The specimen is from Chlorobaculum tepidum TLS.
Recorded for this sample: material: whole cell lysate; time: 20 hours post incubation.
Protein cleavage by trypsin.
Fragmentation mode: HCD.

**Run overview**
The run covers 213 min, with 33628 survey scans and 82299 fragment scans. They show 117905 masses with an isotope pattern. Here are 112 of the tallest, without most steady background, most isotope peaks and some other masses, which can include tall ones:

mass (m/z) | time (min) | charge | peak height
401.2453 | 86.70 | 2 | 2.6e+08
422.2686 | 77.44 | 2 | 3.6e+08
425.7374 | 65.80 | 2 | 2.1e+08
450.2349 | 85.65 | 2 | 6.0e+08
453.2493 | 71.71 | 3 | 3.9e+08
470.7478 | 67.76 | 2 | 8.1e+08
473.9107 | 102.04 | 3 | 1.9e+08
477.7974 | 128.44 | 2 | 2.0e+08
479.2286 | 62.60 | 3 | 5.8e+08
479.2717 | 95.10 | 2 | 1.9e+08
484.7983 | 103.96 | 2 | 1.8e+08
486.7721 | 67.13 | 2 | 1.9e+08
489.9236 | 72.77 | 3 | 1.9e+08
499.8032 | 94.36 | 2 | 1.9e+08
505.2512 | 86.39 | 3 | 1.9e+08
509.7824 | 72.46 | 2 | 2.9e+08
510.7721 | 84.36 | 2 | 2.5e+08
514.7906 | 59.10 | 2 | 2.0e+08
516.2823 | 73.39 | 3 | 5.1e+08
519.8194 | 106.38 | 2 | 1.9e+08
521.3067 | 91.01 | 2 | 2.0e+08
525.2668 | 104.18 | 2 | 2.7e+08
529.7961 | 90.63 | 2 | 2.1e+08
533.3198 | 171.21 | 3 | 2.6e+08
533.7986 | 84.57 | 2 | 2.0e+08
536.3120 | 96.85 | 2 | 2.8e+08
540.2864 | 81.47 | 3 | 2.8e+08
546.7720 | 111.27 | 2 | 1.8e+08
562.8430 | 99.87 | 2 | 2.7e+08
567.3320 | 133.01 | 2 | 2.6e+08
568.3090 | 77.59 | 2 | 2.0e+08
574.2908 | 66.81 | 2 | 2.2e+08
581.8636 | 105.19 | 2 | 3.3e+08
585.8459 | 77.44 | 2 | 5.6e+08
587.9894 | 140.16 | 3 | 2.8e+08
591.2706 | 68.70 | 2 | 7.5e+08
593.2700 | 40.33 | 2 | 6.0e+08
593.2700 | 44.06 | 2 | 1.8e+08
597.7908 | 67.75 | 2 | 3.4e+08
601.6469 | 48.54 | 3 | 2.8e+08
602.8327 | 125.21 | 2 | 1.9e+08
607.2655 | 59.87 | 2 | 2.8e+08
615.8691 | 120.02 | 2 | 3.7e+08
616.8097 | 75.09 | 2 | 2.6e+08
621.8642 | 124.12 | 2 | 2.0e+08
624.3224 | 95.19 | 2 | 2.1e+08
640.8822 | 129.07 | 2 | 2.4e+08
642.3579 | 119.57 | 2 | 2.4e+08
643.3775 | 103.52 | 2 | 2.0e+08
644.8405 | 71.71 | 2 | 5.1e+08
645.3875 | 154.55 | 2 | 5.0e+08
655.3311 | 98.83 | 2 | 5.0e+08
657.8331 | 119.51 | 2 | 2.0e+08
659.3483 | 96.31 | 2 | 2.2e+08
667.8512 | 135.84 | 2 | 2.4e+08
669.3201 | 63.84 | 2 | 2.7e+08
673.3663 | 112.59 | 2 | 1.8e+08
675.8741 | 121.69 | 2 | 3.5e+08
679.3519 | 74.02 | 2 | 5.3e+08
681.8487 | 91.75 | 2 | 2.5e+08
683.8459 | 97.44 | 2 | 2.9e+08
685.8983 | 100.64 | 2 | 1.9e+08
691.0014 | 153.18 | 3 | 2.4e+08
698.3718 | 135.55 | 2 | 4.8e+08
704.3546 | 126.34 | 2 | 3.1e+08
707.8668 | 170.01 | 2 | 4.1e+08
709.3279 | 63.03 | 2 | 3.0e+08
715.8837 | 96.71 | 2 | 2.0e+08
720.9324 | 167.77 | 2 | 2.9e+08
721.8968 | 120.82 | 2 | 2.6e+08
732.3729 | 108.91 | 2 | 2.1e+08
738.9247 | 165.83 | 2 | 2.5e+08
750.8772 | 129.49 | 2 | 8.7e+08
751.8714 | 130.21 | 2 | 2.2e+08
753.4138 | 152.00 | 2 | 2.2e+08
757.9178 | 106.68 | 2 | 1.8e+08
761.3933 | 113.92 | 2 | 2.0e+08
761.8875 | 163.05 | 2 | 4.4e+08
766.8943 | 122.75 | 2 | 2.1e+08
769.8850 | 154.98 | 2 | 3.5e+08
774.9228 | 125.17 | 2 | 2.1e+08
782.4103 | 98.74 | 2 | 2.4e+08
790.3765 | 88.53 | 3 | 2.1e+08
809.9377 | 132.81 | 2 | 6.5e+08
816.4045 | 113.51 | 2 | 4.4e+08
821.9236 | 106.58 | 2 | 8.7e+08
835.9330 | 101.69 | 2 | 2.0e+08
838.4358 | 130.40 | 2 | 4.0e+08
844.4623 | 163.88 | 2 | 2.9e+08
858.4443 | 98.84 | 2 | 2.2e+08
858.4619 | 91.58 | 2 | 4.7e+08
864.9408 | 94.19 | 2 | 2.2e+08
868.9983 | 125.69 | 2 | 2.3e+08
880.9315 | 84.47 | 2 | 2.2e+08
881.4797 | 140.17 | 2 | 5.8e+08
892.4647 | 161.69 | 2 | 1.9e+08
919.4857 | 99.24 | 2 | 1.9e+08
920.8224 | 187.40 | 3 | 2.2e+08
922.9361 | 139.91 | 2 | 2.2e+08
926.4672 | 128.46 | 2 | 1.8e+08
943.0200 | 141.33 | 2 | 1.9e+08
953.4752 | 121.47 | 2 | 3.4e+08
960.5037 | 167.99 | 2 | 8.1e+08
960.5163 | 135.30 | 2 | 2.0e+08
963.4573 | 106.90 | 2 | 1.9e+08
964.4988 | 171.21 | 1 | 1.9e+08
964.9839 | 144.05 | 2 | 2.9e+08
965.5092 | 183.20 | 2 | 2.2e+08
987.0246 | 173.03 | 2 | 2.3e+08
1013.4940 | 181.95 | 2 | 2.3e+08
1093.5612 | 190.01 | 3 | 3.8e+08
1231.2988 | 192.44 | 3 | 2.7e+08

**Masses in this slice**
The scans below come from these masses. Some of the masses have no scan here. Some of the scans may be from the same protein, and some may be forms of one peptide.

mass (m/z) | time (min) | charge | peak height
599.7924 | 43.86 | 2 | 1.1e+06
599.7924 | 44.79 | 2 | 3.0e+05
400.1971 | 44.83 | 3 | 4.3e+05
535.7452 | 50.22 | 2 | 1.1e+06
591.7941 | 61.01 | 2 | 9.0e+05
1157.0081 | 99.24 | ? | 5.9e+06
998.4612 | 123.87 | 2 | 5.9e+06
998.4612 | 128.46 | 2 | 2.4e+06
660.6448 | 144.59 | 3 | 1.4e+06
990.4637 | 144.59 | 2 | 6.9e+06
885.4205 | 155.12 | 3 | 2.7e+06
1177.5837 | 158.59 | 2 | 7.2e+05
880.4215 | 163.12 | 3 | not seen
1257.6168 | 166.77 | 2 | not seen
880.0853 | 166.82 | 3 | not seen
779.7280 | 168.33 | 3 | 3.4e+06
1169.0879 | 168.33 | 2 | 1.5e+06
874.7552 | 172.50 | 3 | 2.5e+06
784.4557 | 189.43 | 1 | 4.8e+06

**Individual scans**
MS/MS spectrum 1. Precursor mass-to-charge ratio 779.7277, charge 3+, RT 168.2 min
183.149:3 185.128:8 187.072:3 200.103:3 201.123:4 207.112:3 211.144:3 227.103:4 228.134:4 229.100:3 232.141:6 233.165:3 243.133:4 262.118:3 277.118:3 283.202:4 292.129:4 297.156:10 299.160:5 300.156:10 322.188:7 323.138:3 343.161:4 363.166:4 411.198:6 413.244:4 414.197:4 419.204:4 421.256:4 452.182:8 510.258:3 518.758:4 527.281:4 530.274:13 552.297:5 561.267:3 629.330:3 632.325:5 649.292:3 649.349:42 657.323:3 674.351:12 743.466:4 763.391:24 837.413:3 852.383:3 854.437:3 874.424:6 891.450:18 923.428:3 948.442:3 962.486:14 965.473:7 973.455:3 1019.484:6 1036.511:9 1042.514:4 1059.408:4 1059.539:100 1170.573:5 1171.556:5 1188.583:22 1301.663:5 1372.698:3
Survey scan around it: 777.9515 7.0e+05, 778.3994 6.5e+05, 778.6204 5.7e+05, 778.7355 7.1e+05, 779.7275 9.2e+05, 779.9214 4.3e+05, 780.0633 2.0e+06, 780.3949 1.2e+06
Assignments: 322.19 = y2 +FR, 421.26 = y3 +V, 552.30 = y4 +M, 649.35 = y5 +P, 763.39 = y6 +N, 891.45 = y7 +Q, 962.49 = y8 +A, 1059.54 = y9 +P, 530.27 = y9²⁺, 1188.58 = y10 +E, 1301.66 = y11 +I, 1372.70 = y12 +A, 185.13 = b2 +LA, 300.16 = b3 +D, 413.24 = b4 +L, 527.28 = b5 +N, 674.35 = b6 +F, 837.41 = b7 +Y, 965.47 = b8 +Q, 1036.51 = b9 +A, 632.33 = y5-NH3, 874.42 = y7-NH3, 1042.51 = y9-NH3, 1170.57 = y10-H2O, 1171.56 = y10-NH3, 510.26 = b5-NH3, 657.32 = b6-NH3, 948.44 = b8-NH3, 1019.48 = b9-NH3, 187.07 = internal AD, 200.10 = internal QA, 227.10 = internal EP, 228.13 = internal LN, 229.10 = internal PM, 243.13 = internal IE, 262.12 = internal NF, 292.13 = internal YQ, 297.16 = internal PAQ, 343.16 = internal DLN, 363.17 = internal YQA, 411.20 = internal PAQN, 414.20 = internal ADLN
Candidate peptides:
1. LADLNFYQAIEPAQNPMVFR: 99%
Protein: Large ribosomal subunit protein uL29 (rpmC, Q8KAI0)

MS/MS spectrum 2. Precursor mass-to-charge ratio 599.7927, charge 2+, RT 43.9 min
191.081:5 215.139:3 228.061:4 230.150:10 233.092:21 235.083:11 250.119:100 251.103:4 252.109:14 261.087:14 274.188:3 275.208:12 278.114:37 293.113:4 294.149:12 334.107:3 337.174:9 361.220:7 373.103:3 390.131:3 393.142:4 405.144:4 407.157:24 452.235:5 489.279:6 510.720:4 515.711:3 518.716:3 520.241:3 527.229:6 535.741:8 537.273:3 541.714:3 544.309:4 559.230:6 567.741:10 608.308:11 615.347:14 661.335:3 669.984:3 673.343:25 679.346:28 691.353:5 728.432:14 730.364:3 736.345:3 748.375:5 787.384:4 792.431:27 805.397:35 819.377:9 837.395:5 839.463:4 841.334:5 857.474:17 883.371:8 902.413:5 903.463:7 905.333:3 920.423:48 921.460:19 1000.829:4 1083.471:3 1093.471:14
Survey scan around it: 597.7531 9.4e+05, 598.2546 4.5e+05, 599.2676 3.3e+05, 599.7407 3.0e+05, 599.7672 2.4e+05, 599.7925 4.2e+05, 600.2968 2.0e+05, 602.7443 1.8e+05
Assignments: 275.21 = y2 +KK, 537.27 = y4 +M[Oxidation]D, 608.31 = y5 +A, 679.35 = y6 +A, 792.43 = y7 +I, 278.11 = b2 +NY, 407.16 = b3 +E, 520.24 = b4 +I, 544.31 = y5-CH4SO, 615.35 = y6-CH4SO, 661.34 = y6-H2O, 728.43 = y7-CH4SO, 857.47 = y8-CH4SO, 903.46 = y8-H2O, 452.24 = y8-H2O²⁺, 261.09 = b2-NH3, 390.13 = b3-NH3, 250.12 = a2, 293.11 = internal YE, 334.11 = internal AM[Oxidation]D, 405.14 = internal AAM[Oxidation]D
Candidate peptides:
1. NYEIAAM[Oxidation]DKK: 99%
Protein: Large ribosomal subunit protein uL29 (rpmC, Q8KAI0)

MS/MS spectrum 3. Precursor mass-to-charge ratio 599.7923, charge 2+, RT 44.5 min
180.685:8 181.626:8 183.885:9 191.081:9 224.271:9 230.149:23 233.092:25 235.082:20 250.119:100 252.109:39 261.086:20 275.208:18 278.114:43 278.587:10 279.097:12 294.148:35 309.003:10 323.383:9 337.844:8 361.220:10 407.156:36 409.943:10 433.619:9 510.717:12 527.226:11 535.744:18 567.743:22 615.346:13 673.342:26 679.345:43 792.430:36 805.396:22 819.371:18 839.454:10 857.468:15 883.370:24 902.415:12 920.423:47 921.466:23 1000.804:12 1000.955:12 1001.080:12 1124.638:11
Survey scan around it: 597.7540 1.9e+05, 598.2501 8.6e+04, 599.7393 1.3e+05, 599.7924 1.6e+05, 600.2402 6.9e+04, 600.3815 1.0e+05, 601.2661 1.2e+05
The same precursor as scan 2. Recurring here: that scan's b2, b3, y2, y6 and y7.
Assignments: 275.21 = y2 +KK, 679.35 = y6, 792.43 = y7 +I, 921.47 = y8 +E, 278.11 = b2 +NY, 407.16 = b3 +E, 615.35 = y6-CH4SO, 857.47 = y8-CH4SO, 261.09 = b2-NH3, 250.12 = a2
Candidate peptides:
1. NYEIAAM[Oxidation]DKK: 90%
Protein: Large ribosomal subunit protein uL29 (rpmC, Q8KAI0)

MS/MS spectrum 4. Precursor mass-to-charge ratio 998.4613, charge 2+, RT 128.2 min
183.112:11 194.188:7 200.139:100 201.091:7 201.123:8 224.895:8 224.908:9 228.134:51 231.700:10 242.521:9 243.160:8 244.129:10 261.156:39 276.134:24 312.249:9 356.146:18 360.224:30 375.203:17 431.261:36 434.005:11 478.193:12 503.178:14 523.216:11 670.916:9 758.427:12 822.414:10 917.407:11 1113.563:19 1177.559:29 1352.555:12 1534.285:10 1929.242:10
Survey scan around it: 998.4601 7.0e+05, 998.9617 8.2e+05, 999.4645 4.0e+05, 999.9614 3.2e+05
Assignments: 261.16 = y2 +NK, 360.22 = y3 +V, 431.26 = y4 +A, 822.41 = y7 +M[Oxidation]ML, 1177.56 = y10 +PEE, 228.13 = b2 +NI, 375.20 = b3 +F, 244.13 = y2-NH3, 758.43 = y7-CH4SO, 1113.56 = y10-CH4SO, 200.14 = a2, 276.13 = internal FQ, 356.15 = internal PEE, 478.19 = internal FQSD, 503.18 = internal PEEM[Oxidation]
Candidate peptides:
1. NIFQSDNPEEM[Oxidation]MLAVNK: 55%
2. NIFQSDNPEEMM[Oxidation]LAVNK: 30%
Protein: Uncharacterized protein (CT1773, Q8KBL3)

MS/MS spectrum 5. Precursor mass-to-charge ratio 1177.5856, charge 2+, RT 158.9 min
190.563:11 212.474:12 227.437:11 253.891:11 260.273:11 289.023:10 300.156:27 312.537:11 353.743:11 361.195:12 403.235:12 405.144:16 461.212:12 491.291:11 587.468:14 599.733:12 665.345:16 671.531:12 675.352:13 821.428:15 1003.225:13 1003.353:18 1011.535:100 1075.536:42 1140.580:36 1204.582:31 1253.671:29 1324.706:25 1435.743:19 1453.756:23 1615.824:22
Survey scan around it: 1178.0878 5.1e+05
Assignments: 665.35 = y5, 1075.54 = y9, 1204.58 = y10 +E, 300.16 = b3 +LAD, 1011.54 = y9-CH4SO, 1140.58 = y10-CH4SO, 1253.67 = y11-CH4SO, 1324.71 = y12-CH4SO, 1615.82 = y14-CH4SO
Candidate peptides:
1. LADLNFYQAIEPAQNPM[Oxidation]VFR as its M+1 isotope: 55%
2. another sequence or form: 45%
Protein: Large ribosomal subunit protein uL29 (rpmC, Q8KAI0), if the peptide is right

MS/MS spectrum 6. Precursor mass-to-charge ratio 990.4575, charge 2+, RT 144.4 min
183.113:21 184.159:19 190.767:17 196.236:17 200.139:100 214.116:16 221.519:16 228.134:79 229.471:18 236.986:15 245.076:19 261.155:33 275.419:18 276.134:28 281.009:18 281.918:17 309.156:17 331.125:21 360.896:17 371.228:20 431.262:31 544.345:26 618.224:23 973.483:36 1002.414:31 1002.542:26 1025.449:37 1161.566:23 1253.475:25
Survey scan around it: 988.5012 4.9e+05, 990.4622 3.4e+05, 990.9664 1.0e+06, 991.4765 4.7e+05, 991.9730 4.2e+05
Assignments: 261.16 = y2 +NK, 431.26 = y4 +AV, 544.35 = y5 +L, 1161.57 = y10, 228.13 = b2 +NI, 200.14 = a2, 331.13 = internal QSD, 618.22 = internal PEEMM
Candidate peptides:
1. NIFQSDNPEEMMLAVNK: 90%
Protein: Uncharacterized protein (CT1773, Q8KBL3)

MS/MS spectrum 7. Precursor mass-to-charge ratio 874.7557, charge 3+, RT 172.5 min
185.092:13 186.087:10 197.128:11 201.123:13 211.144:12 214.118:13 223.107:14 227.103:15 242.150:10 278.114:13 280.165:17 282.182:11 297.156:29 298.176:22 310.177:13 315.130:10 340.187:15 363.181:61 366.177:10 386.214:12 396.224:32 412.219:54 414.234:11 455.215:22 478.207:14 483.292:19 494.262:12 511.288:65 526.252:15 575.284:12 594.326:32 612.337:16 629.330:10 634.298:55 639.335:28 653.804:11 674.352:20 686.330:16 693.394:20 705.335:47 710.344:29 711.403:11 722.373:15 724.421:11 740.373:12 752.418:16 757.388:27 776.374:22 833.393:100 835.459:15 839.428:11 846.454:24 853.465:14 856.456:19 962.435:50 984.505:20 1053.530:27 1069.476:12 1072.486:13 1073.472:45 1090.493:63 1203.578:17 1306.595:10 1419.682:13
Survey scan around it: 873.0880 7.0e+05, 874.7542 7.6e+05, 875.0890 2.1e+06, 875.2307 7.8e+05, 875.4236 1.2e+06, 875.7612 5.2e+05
Assignments: 363.18 = y3 +MGR, 478.21 = y4 +D, 634.30 = y6 +GV, 705.34 = y7 +A, 776.37 = y8 +A, 833.39 = y9 +G, 962.44 = y10 +E, 1090.49 = y11 +Q, 1203.58 = y12 +I, 211.14 = b2 +IP, 340.19 = b3 +E, 639.34 = b6 +LDA, 752.42 = b7 +L, 853.47 = b8 +T, 984.51 = b9 +M, 1419.68 = b13, 1072.49 = y11-H2O, 1073.47 = y11-NH3, 835.46 = b8-H2O, 1053.53 = b10-H2O, 724.42 = a7, 186.09 = internal NA, 227.10 = internal PE, 242.15 = internal IQ, 278.11 = internal YN, 315.13 = internal QEG, 455.22 = internal PELD, 526.25 = internal PELDA
Candidate peptides:
1. IPELDALTMSYNAIQEGAAGVDMGR: 99%
Protein: Uncharacterized protein (CT1773, Q8KBL3)

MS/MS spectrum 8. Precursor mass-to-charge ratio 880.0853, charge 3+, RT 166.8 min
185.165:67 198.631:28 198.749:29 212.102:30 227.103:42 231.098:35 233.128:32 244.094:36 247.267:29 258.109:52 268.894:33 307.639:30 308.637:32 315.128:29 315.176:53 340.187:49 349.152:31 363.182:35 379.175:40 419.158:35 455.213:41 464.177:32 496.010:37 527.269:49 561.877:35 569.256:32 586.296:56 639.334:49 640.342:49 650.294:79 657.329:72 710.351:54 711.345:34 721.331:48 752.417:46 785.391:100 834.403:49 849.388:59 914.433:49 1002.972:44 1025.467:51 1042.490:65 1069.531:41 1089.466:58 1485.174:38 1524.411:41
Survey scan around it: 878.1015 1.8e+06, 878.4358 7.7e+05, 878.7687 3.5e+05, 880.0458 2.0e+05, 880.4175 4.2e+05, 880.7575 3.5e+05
Compared with scan 7, the neutral mass is about 15.99 Da heavier. Shared peaks include that scan's b3, b6 and b7. Moved by the same mass: scan 7's y3 to 379.18, y6 to 650.29, y7 to 721.33, y9 to 849.39.
Assignments: 379.18 = y3 +M[Oxidation]GR, 650.29 = y6 +GVD, 721.33 = y7 +A, 849.39 = y9 +GA, 340.19 = b3 +IPE, 639.33 = b6 +LDA, 752.42 = b7 +L, 315.18 = y3-CH4SO, 586.30 = y6-CH4SO, 657.33 = y7-CH4SO, 785.39 = y9-CH4SO, 914.43 = y10-CH4SO, 1042.49 = y11-CH4SO, 1089.47 = y11-NH3, 258.11 = internal EGA, 315.13 = internal QEG, 349.15 = internal YNA, 419.16 = internal GVDM[Oxidation], 455.21 = internal PELD
Candidate peptides:
1. IPELDALTMSYNAIQEGAAGVDM[Oxidation]GR: 90%
Protein: Uncharacterized protein (CT1773, Q8KBL3)

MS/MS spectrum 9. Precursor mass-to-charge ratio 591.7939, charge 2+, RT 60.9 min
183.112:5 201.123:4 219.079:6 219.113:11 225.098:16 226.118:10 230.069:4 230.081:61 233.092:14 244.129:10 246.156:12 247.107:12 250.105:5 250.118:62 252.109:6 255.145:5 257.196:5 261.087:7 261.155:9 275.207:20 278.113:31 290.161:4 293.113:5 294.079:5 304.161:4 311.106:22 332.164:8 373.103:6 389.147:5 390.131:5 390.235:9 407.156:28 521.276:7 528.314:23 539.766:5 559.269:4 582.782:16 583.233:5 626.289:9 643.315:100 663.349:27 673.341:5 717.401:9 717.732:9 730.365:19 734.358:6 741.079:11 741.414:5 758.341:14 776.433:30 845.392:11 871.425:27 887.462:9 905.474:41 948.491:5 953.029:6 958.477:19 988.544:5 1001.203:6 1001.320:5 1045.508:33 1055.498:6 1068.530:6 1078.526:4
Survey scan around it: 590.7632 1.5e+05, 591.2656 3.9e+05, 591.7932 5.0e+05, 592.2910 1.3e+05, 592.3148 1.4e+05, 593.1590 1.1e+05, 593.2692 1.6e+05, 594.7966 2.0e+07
Compared with scan 3, this peptide measures about 16.00 Da lighter. Shared peaks include scan 3's b2, b3 and y2. Moved by the same mass: scan 3's y6 to 663.35, y7 to 776.43, y8 to 905.47.
Assignments: 275.21 = y2 +KK, 390.24 = y3 +D, 521.28 = y4 +M, 663.35 = y6 +AA, 776.43 = y7 +I, 905.47 = y8 +E, 1068.53 = y9 +Y, 278.11 = b2 +NY, 407.16 = b3 +E, 257.20 = y2-H2O, 887.46 = y8-H2O, 261.09 = b2-NH3, 389.15 = b3-H2O, 390.13 = b3-NH3, 250.12 = a2
Candidate peptides:
1. NYEIAAMDKK: 99%
Protein: Large ribosomal subunit protein uL29 (rpmC, Q8KAI0)

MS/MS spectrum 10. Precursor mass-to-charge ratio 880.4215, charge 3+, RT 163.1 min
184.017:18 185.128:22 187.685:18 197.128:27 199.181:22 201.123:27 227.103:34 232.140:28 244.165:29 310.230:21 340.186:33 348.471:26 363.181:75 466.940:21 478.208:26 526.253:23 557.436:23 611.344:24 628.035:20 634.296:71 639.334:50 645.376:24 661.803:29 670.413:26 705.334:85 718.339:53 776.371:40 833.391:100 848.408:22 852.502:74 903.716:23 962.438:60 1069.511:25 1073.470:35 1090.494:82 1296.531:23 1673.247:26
Assignments: 232.14 = y2 +GR, 363.18 = y3 +M, 478.21 = y4 +D, 634.30 = y6 +GV, 705.33 = y7 +A, 776.37 = y8 +A, 833.39 = y9 +G, 962.44 = y10 +E, 1090.49 = y11 +Q, 340.19 = b3 +IPE, 639.33 = b6 +LDA, 1073.47 = y11-NH3, 185.13 = internal AL, 227.10 = internal PE, 526.25 = internal PELDA
Candidate peptides:
1. IPELDALTM[Oxidation]SYNAIQEGAAGVDMGR as its M+1 isotope: 90%
Protein: Uncharacterized protein (CT1773, Q8KBL3)

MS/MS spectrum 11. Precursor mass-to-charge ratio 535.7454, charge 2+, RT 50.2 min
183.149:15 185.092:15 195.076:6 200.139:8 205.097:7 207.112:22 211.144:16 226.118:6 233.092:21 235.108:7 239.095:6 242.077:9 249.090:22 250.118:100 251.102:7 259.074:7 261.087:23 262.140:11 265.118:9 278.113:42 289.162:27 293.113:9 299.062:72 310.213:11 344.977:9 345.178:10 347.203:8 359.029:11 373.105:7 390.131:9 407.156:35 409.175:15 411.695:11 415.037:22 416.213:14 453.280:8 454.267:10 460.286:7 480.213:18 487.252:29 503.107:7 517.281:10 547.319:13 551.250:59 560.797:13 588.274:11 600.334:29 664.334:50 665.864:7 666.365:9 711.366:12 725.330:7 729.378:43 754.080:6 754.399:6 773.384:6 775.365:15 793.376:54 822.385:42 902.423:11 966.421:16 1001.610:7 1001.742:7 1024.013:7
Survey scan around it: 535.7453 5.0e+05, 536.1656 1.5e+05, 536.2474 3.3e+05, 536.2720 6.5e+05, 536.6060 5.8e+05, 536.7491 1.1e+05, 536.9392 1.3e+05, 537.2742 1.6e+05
Relative to scan 3, this peptide measures about 128.09 Da lighter. The peaks in common include scan 3's b2 and b3. Shifted by that mass: scan 3's y6 to 551.25 (y5 here), y7 to 664.33 (y6 here), y8 to 793.38 (y7 here).
Assignments: 262.14 = y2 +DK, 409.18 = y3 +M[Oxidation], 480.21 = y4 +A, 551.25 = y5 +A, 664.33 = y6 +I, 793.38 = y7 +E, 278.11 = b2 +NY, 407.16 = b3 +E, 345.18 = y3-CH4SO, 416.21 = y4-CH4SO, 487.25 = y5-CH4SO, 600.33 = y6-CH4SO, 729.38 = y7-CH4SO, 775.37 = y7-H2O, 261.09 = b2-NH3, 390.13 = b3-NH3, 250.12 = a2
Candidate peptides:
1. NYEIAAM[Oxidation]DK: 99%
Protein: Large ribosomal subunit protein uL29 (rpmC, Q8KAI0)

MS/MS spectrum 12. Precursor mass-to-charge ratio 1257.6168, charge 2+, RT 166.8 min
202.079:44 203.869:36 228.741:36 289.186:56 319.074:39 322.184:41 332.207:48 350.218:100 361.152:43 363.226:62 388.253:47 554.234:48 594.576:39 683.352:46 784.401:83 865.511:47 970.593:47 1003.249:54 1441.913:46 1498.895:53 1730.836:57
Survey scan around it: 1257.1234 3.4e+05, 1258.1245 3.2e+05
Assignments: 289.19 = y3 +AAK, 388.25 = y4 +V, 1730.84 = y15, 350.22 = b3 +IVH, 683.35 = b6 +EGF, 784.40 = b7 +T, 332.21 = b3-H2O
Candidate peptides:
1. IVHEGFTPN[Deamidated]EAYEYFNTLVAAK: 40%
2. IVHEGFTPNEAYEYFN[Deamidated]TLVAAK: 20%
3. another sequence or form: 40%
Protein: Uncharacterized protein (CT1773, Q8KBL3), if the peptide is right

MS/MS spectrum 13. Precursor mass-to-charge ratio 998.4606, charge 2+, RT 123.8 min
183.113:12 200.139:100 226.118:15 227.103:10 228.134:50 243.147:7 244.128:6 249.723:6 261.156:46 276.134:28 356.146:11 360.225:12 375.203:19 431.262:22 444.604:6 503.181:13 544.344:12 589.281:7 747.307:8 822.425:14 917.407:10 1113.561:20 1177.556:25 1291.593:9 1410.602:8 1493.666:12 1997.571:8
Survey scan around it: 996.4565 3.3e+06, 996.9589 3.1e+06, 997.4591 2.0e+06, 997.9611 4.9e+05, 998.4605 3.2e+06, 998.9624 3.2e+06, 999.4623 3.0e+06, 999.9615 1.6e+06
Compared with scan 6, this peptide measures about 16.01 Da heavier. Shared peaks include that scan's b2, y2, y4 and y5. Moved by the same mass: scan 6's y10 to 1177.56.
Assignments: 261.16 = y2 +NK, 360.23 = y3 +V, 431.26 = y4 +A, 544.34 = y5 +L, 822.43 = y7 +MM[Oxidation], 1177.56 = y10 +PEE, 589.28 = y10²⁺, 1291.59 = y11 +N, 1493.67 = y13 +SD, 228.13 = b2 +NI, 375.20 = b3 +F, 243.15 = y2-H2O, 244.13 = y2-NH3, 1113.56 = y10-CH4SO, 200.14 = a2, 227.10 = internal PE, 276.13 = internal FQ, 356.15 = internal PEE, 747.31 = internal PEEMM[Oxidation]L
Candidate peptides:
1. NIFQSDNPEEMM[Oxidation]LAVNK: 55%
2. NIFQSDNPEEM[Oxidation]MLAVNK: 45%
Protein: Uncharacterized protein (CT1773, Q8KBL3)

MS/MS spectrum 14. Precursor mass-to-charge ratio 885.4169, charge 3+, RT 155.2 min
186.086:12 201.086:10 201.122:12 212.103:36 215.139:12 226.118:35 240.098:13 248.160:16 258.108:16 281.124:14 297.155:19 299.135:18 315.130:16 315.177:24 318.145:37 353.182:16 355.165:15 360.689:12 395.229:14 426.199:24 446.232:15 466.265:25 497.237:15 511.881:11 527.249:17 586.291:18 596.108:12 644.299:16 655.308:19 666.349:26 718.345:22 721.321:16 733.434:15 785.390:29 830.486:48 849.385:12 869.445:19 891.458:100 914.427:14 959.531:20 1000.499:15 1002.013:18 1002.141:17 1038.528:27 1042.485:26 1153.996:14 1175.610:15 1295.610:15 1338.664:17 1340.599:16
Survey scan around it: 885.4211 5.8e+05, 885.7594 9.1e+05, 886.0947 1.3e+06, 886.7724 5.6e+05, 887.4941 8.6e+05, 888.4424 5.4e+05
Assignments: 248.16 = y2 +TK, 395.23 = y3 +F, 466.27 = y4 +A, 666.35 = y6 +AE, 891.46 = y8 +PQ, 446.23 = y8²⁺, 1038.53 = y9 +F, 1295.61 = y11 +EQ, 318.15 = b3-H2O, 1340.60 = b12-H2O, 281.12 = internal PNS-H2O, 297.16 = internal PQA, 299.14 = internal PNS, 426.20 = internal PQAE, 497.24 = internal PQAEA, 527.25 = internal PNSVE, 644.30 = internal PQAEAF, 655.31 = internal PNSVEQ
Candidate peptides:
1. STFAYDYLPNSVEQFPQAEAFTK as its M+1 isotope: 90%
Protein: Demethylmenaquinone methyltransferase (menG, Q8KF69)
Probable co-eluting peptide: ELNNENIDVIYYTDEPQVFIAR, charge 3, m/z 885.77; its peaks: 733.43 = y6, 830.49 = y7, 959.53 = y8, 1175.61 = y10, 1338.66 = y11

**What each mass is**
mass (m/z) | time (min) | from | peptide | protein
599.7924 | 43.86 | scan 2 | NYEIAAM[Oxidation]DKK | rpmC
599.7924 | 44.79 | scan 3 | NYEIAAM[Oxidation]DKK | rpmC
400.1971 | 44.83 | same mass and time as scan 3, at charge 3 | NYEIAAM[Oxidation]DKK | rpmC
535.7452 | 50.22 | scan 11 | NYEIAAM[Oxidation]DK | rpmC
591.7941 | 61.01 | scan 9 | NYEIAAMDKK | rpmC
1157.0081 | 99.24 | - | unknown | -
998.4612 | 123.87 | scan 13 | NIFQSDNPEEMM[Oxidation]LAVNK (site uncertain) | Uncharacterized protein (Q8KBL3)
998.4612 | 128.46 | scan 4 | NIFQSDNPEEM[Oxidation]MLAVNK (site uncertain) | Uncharacterized protein (Q8KBL3)
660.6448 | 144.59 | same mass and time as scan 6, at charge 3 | NIFQSDNPEEMMLAVNK | Uncharacterized protein (Q8KBL3)
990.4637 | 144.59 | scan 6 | NIFQSDNPEEMMLAVNK | Uncharacterized protein (Q8KBL3)
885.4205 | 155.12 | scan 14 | STFAYDYLPNSVEQFPQAEAFTK as its M+1 isotope | menG
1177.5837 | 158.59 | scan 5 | LADLNFYQAIEPAQNPM[Oxidation]VFR as its M+1 isotope (uncertain) | rpmC, if the peptide is right
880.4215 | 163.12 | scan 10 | IPELDALTM[Oxidation]SYNAIQEGAAGVDMGR as its M+1 isotope | Uncharacterized protein (Q8KBL3)
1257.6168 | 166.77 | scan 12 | IVHEGFTPN[Deamidated]EAYEYFNTLVAAK (only a guess) | Uncharacterized protein (Q8KBL3), if the peptide is right
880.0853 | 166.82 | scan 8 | IPELDALTMSYNAIQEGAAGVDM[Oxidation]GR | Uncharacterized protein (Q8KBL3)
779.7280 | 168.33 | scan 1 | LADLNFYQAIEPAQNPMVFR | rpmC
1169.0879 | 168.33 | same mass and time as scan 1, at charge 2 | LADLNFYQAIEPAQNPMVFR | rpmC
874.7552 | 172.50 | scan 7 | IPELDALTMSYNAIQEGAAGVDMGR | Uncharacterized protein (Q8KBL3)
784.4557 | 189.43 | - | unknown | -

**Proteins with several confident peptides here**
- Scans 1, 2, 3, 9 and 11: 3 peptides of Large ribosomal subunit protein uL29 (rpmC, Q8KAI0). These scans cover residues 3-12 and 25-44 of its 68 residues. Scan 5 may belong here too.
- Scans 4, 6, 7, 8, 10 and 13: 2 peptides of Uncharacterized protein (CT1773, Q8KBL3). These scans cover residues 230-271 of its 293 residues. Scan 12 may belong here too.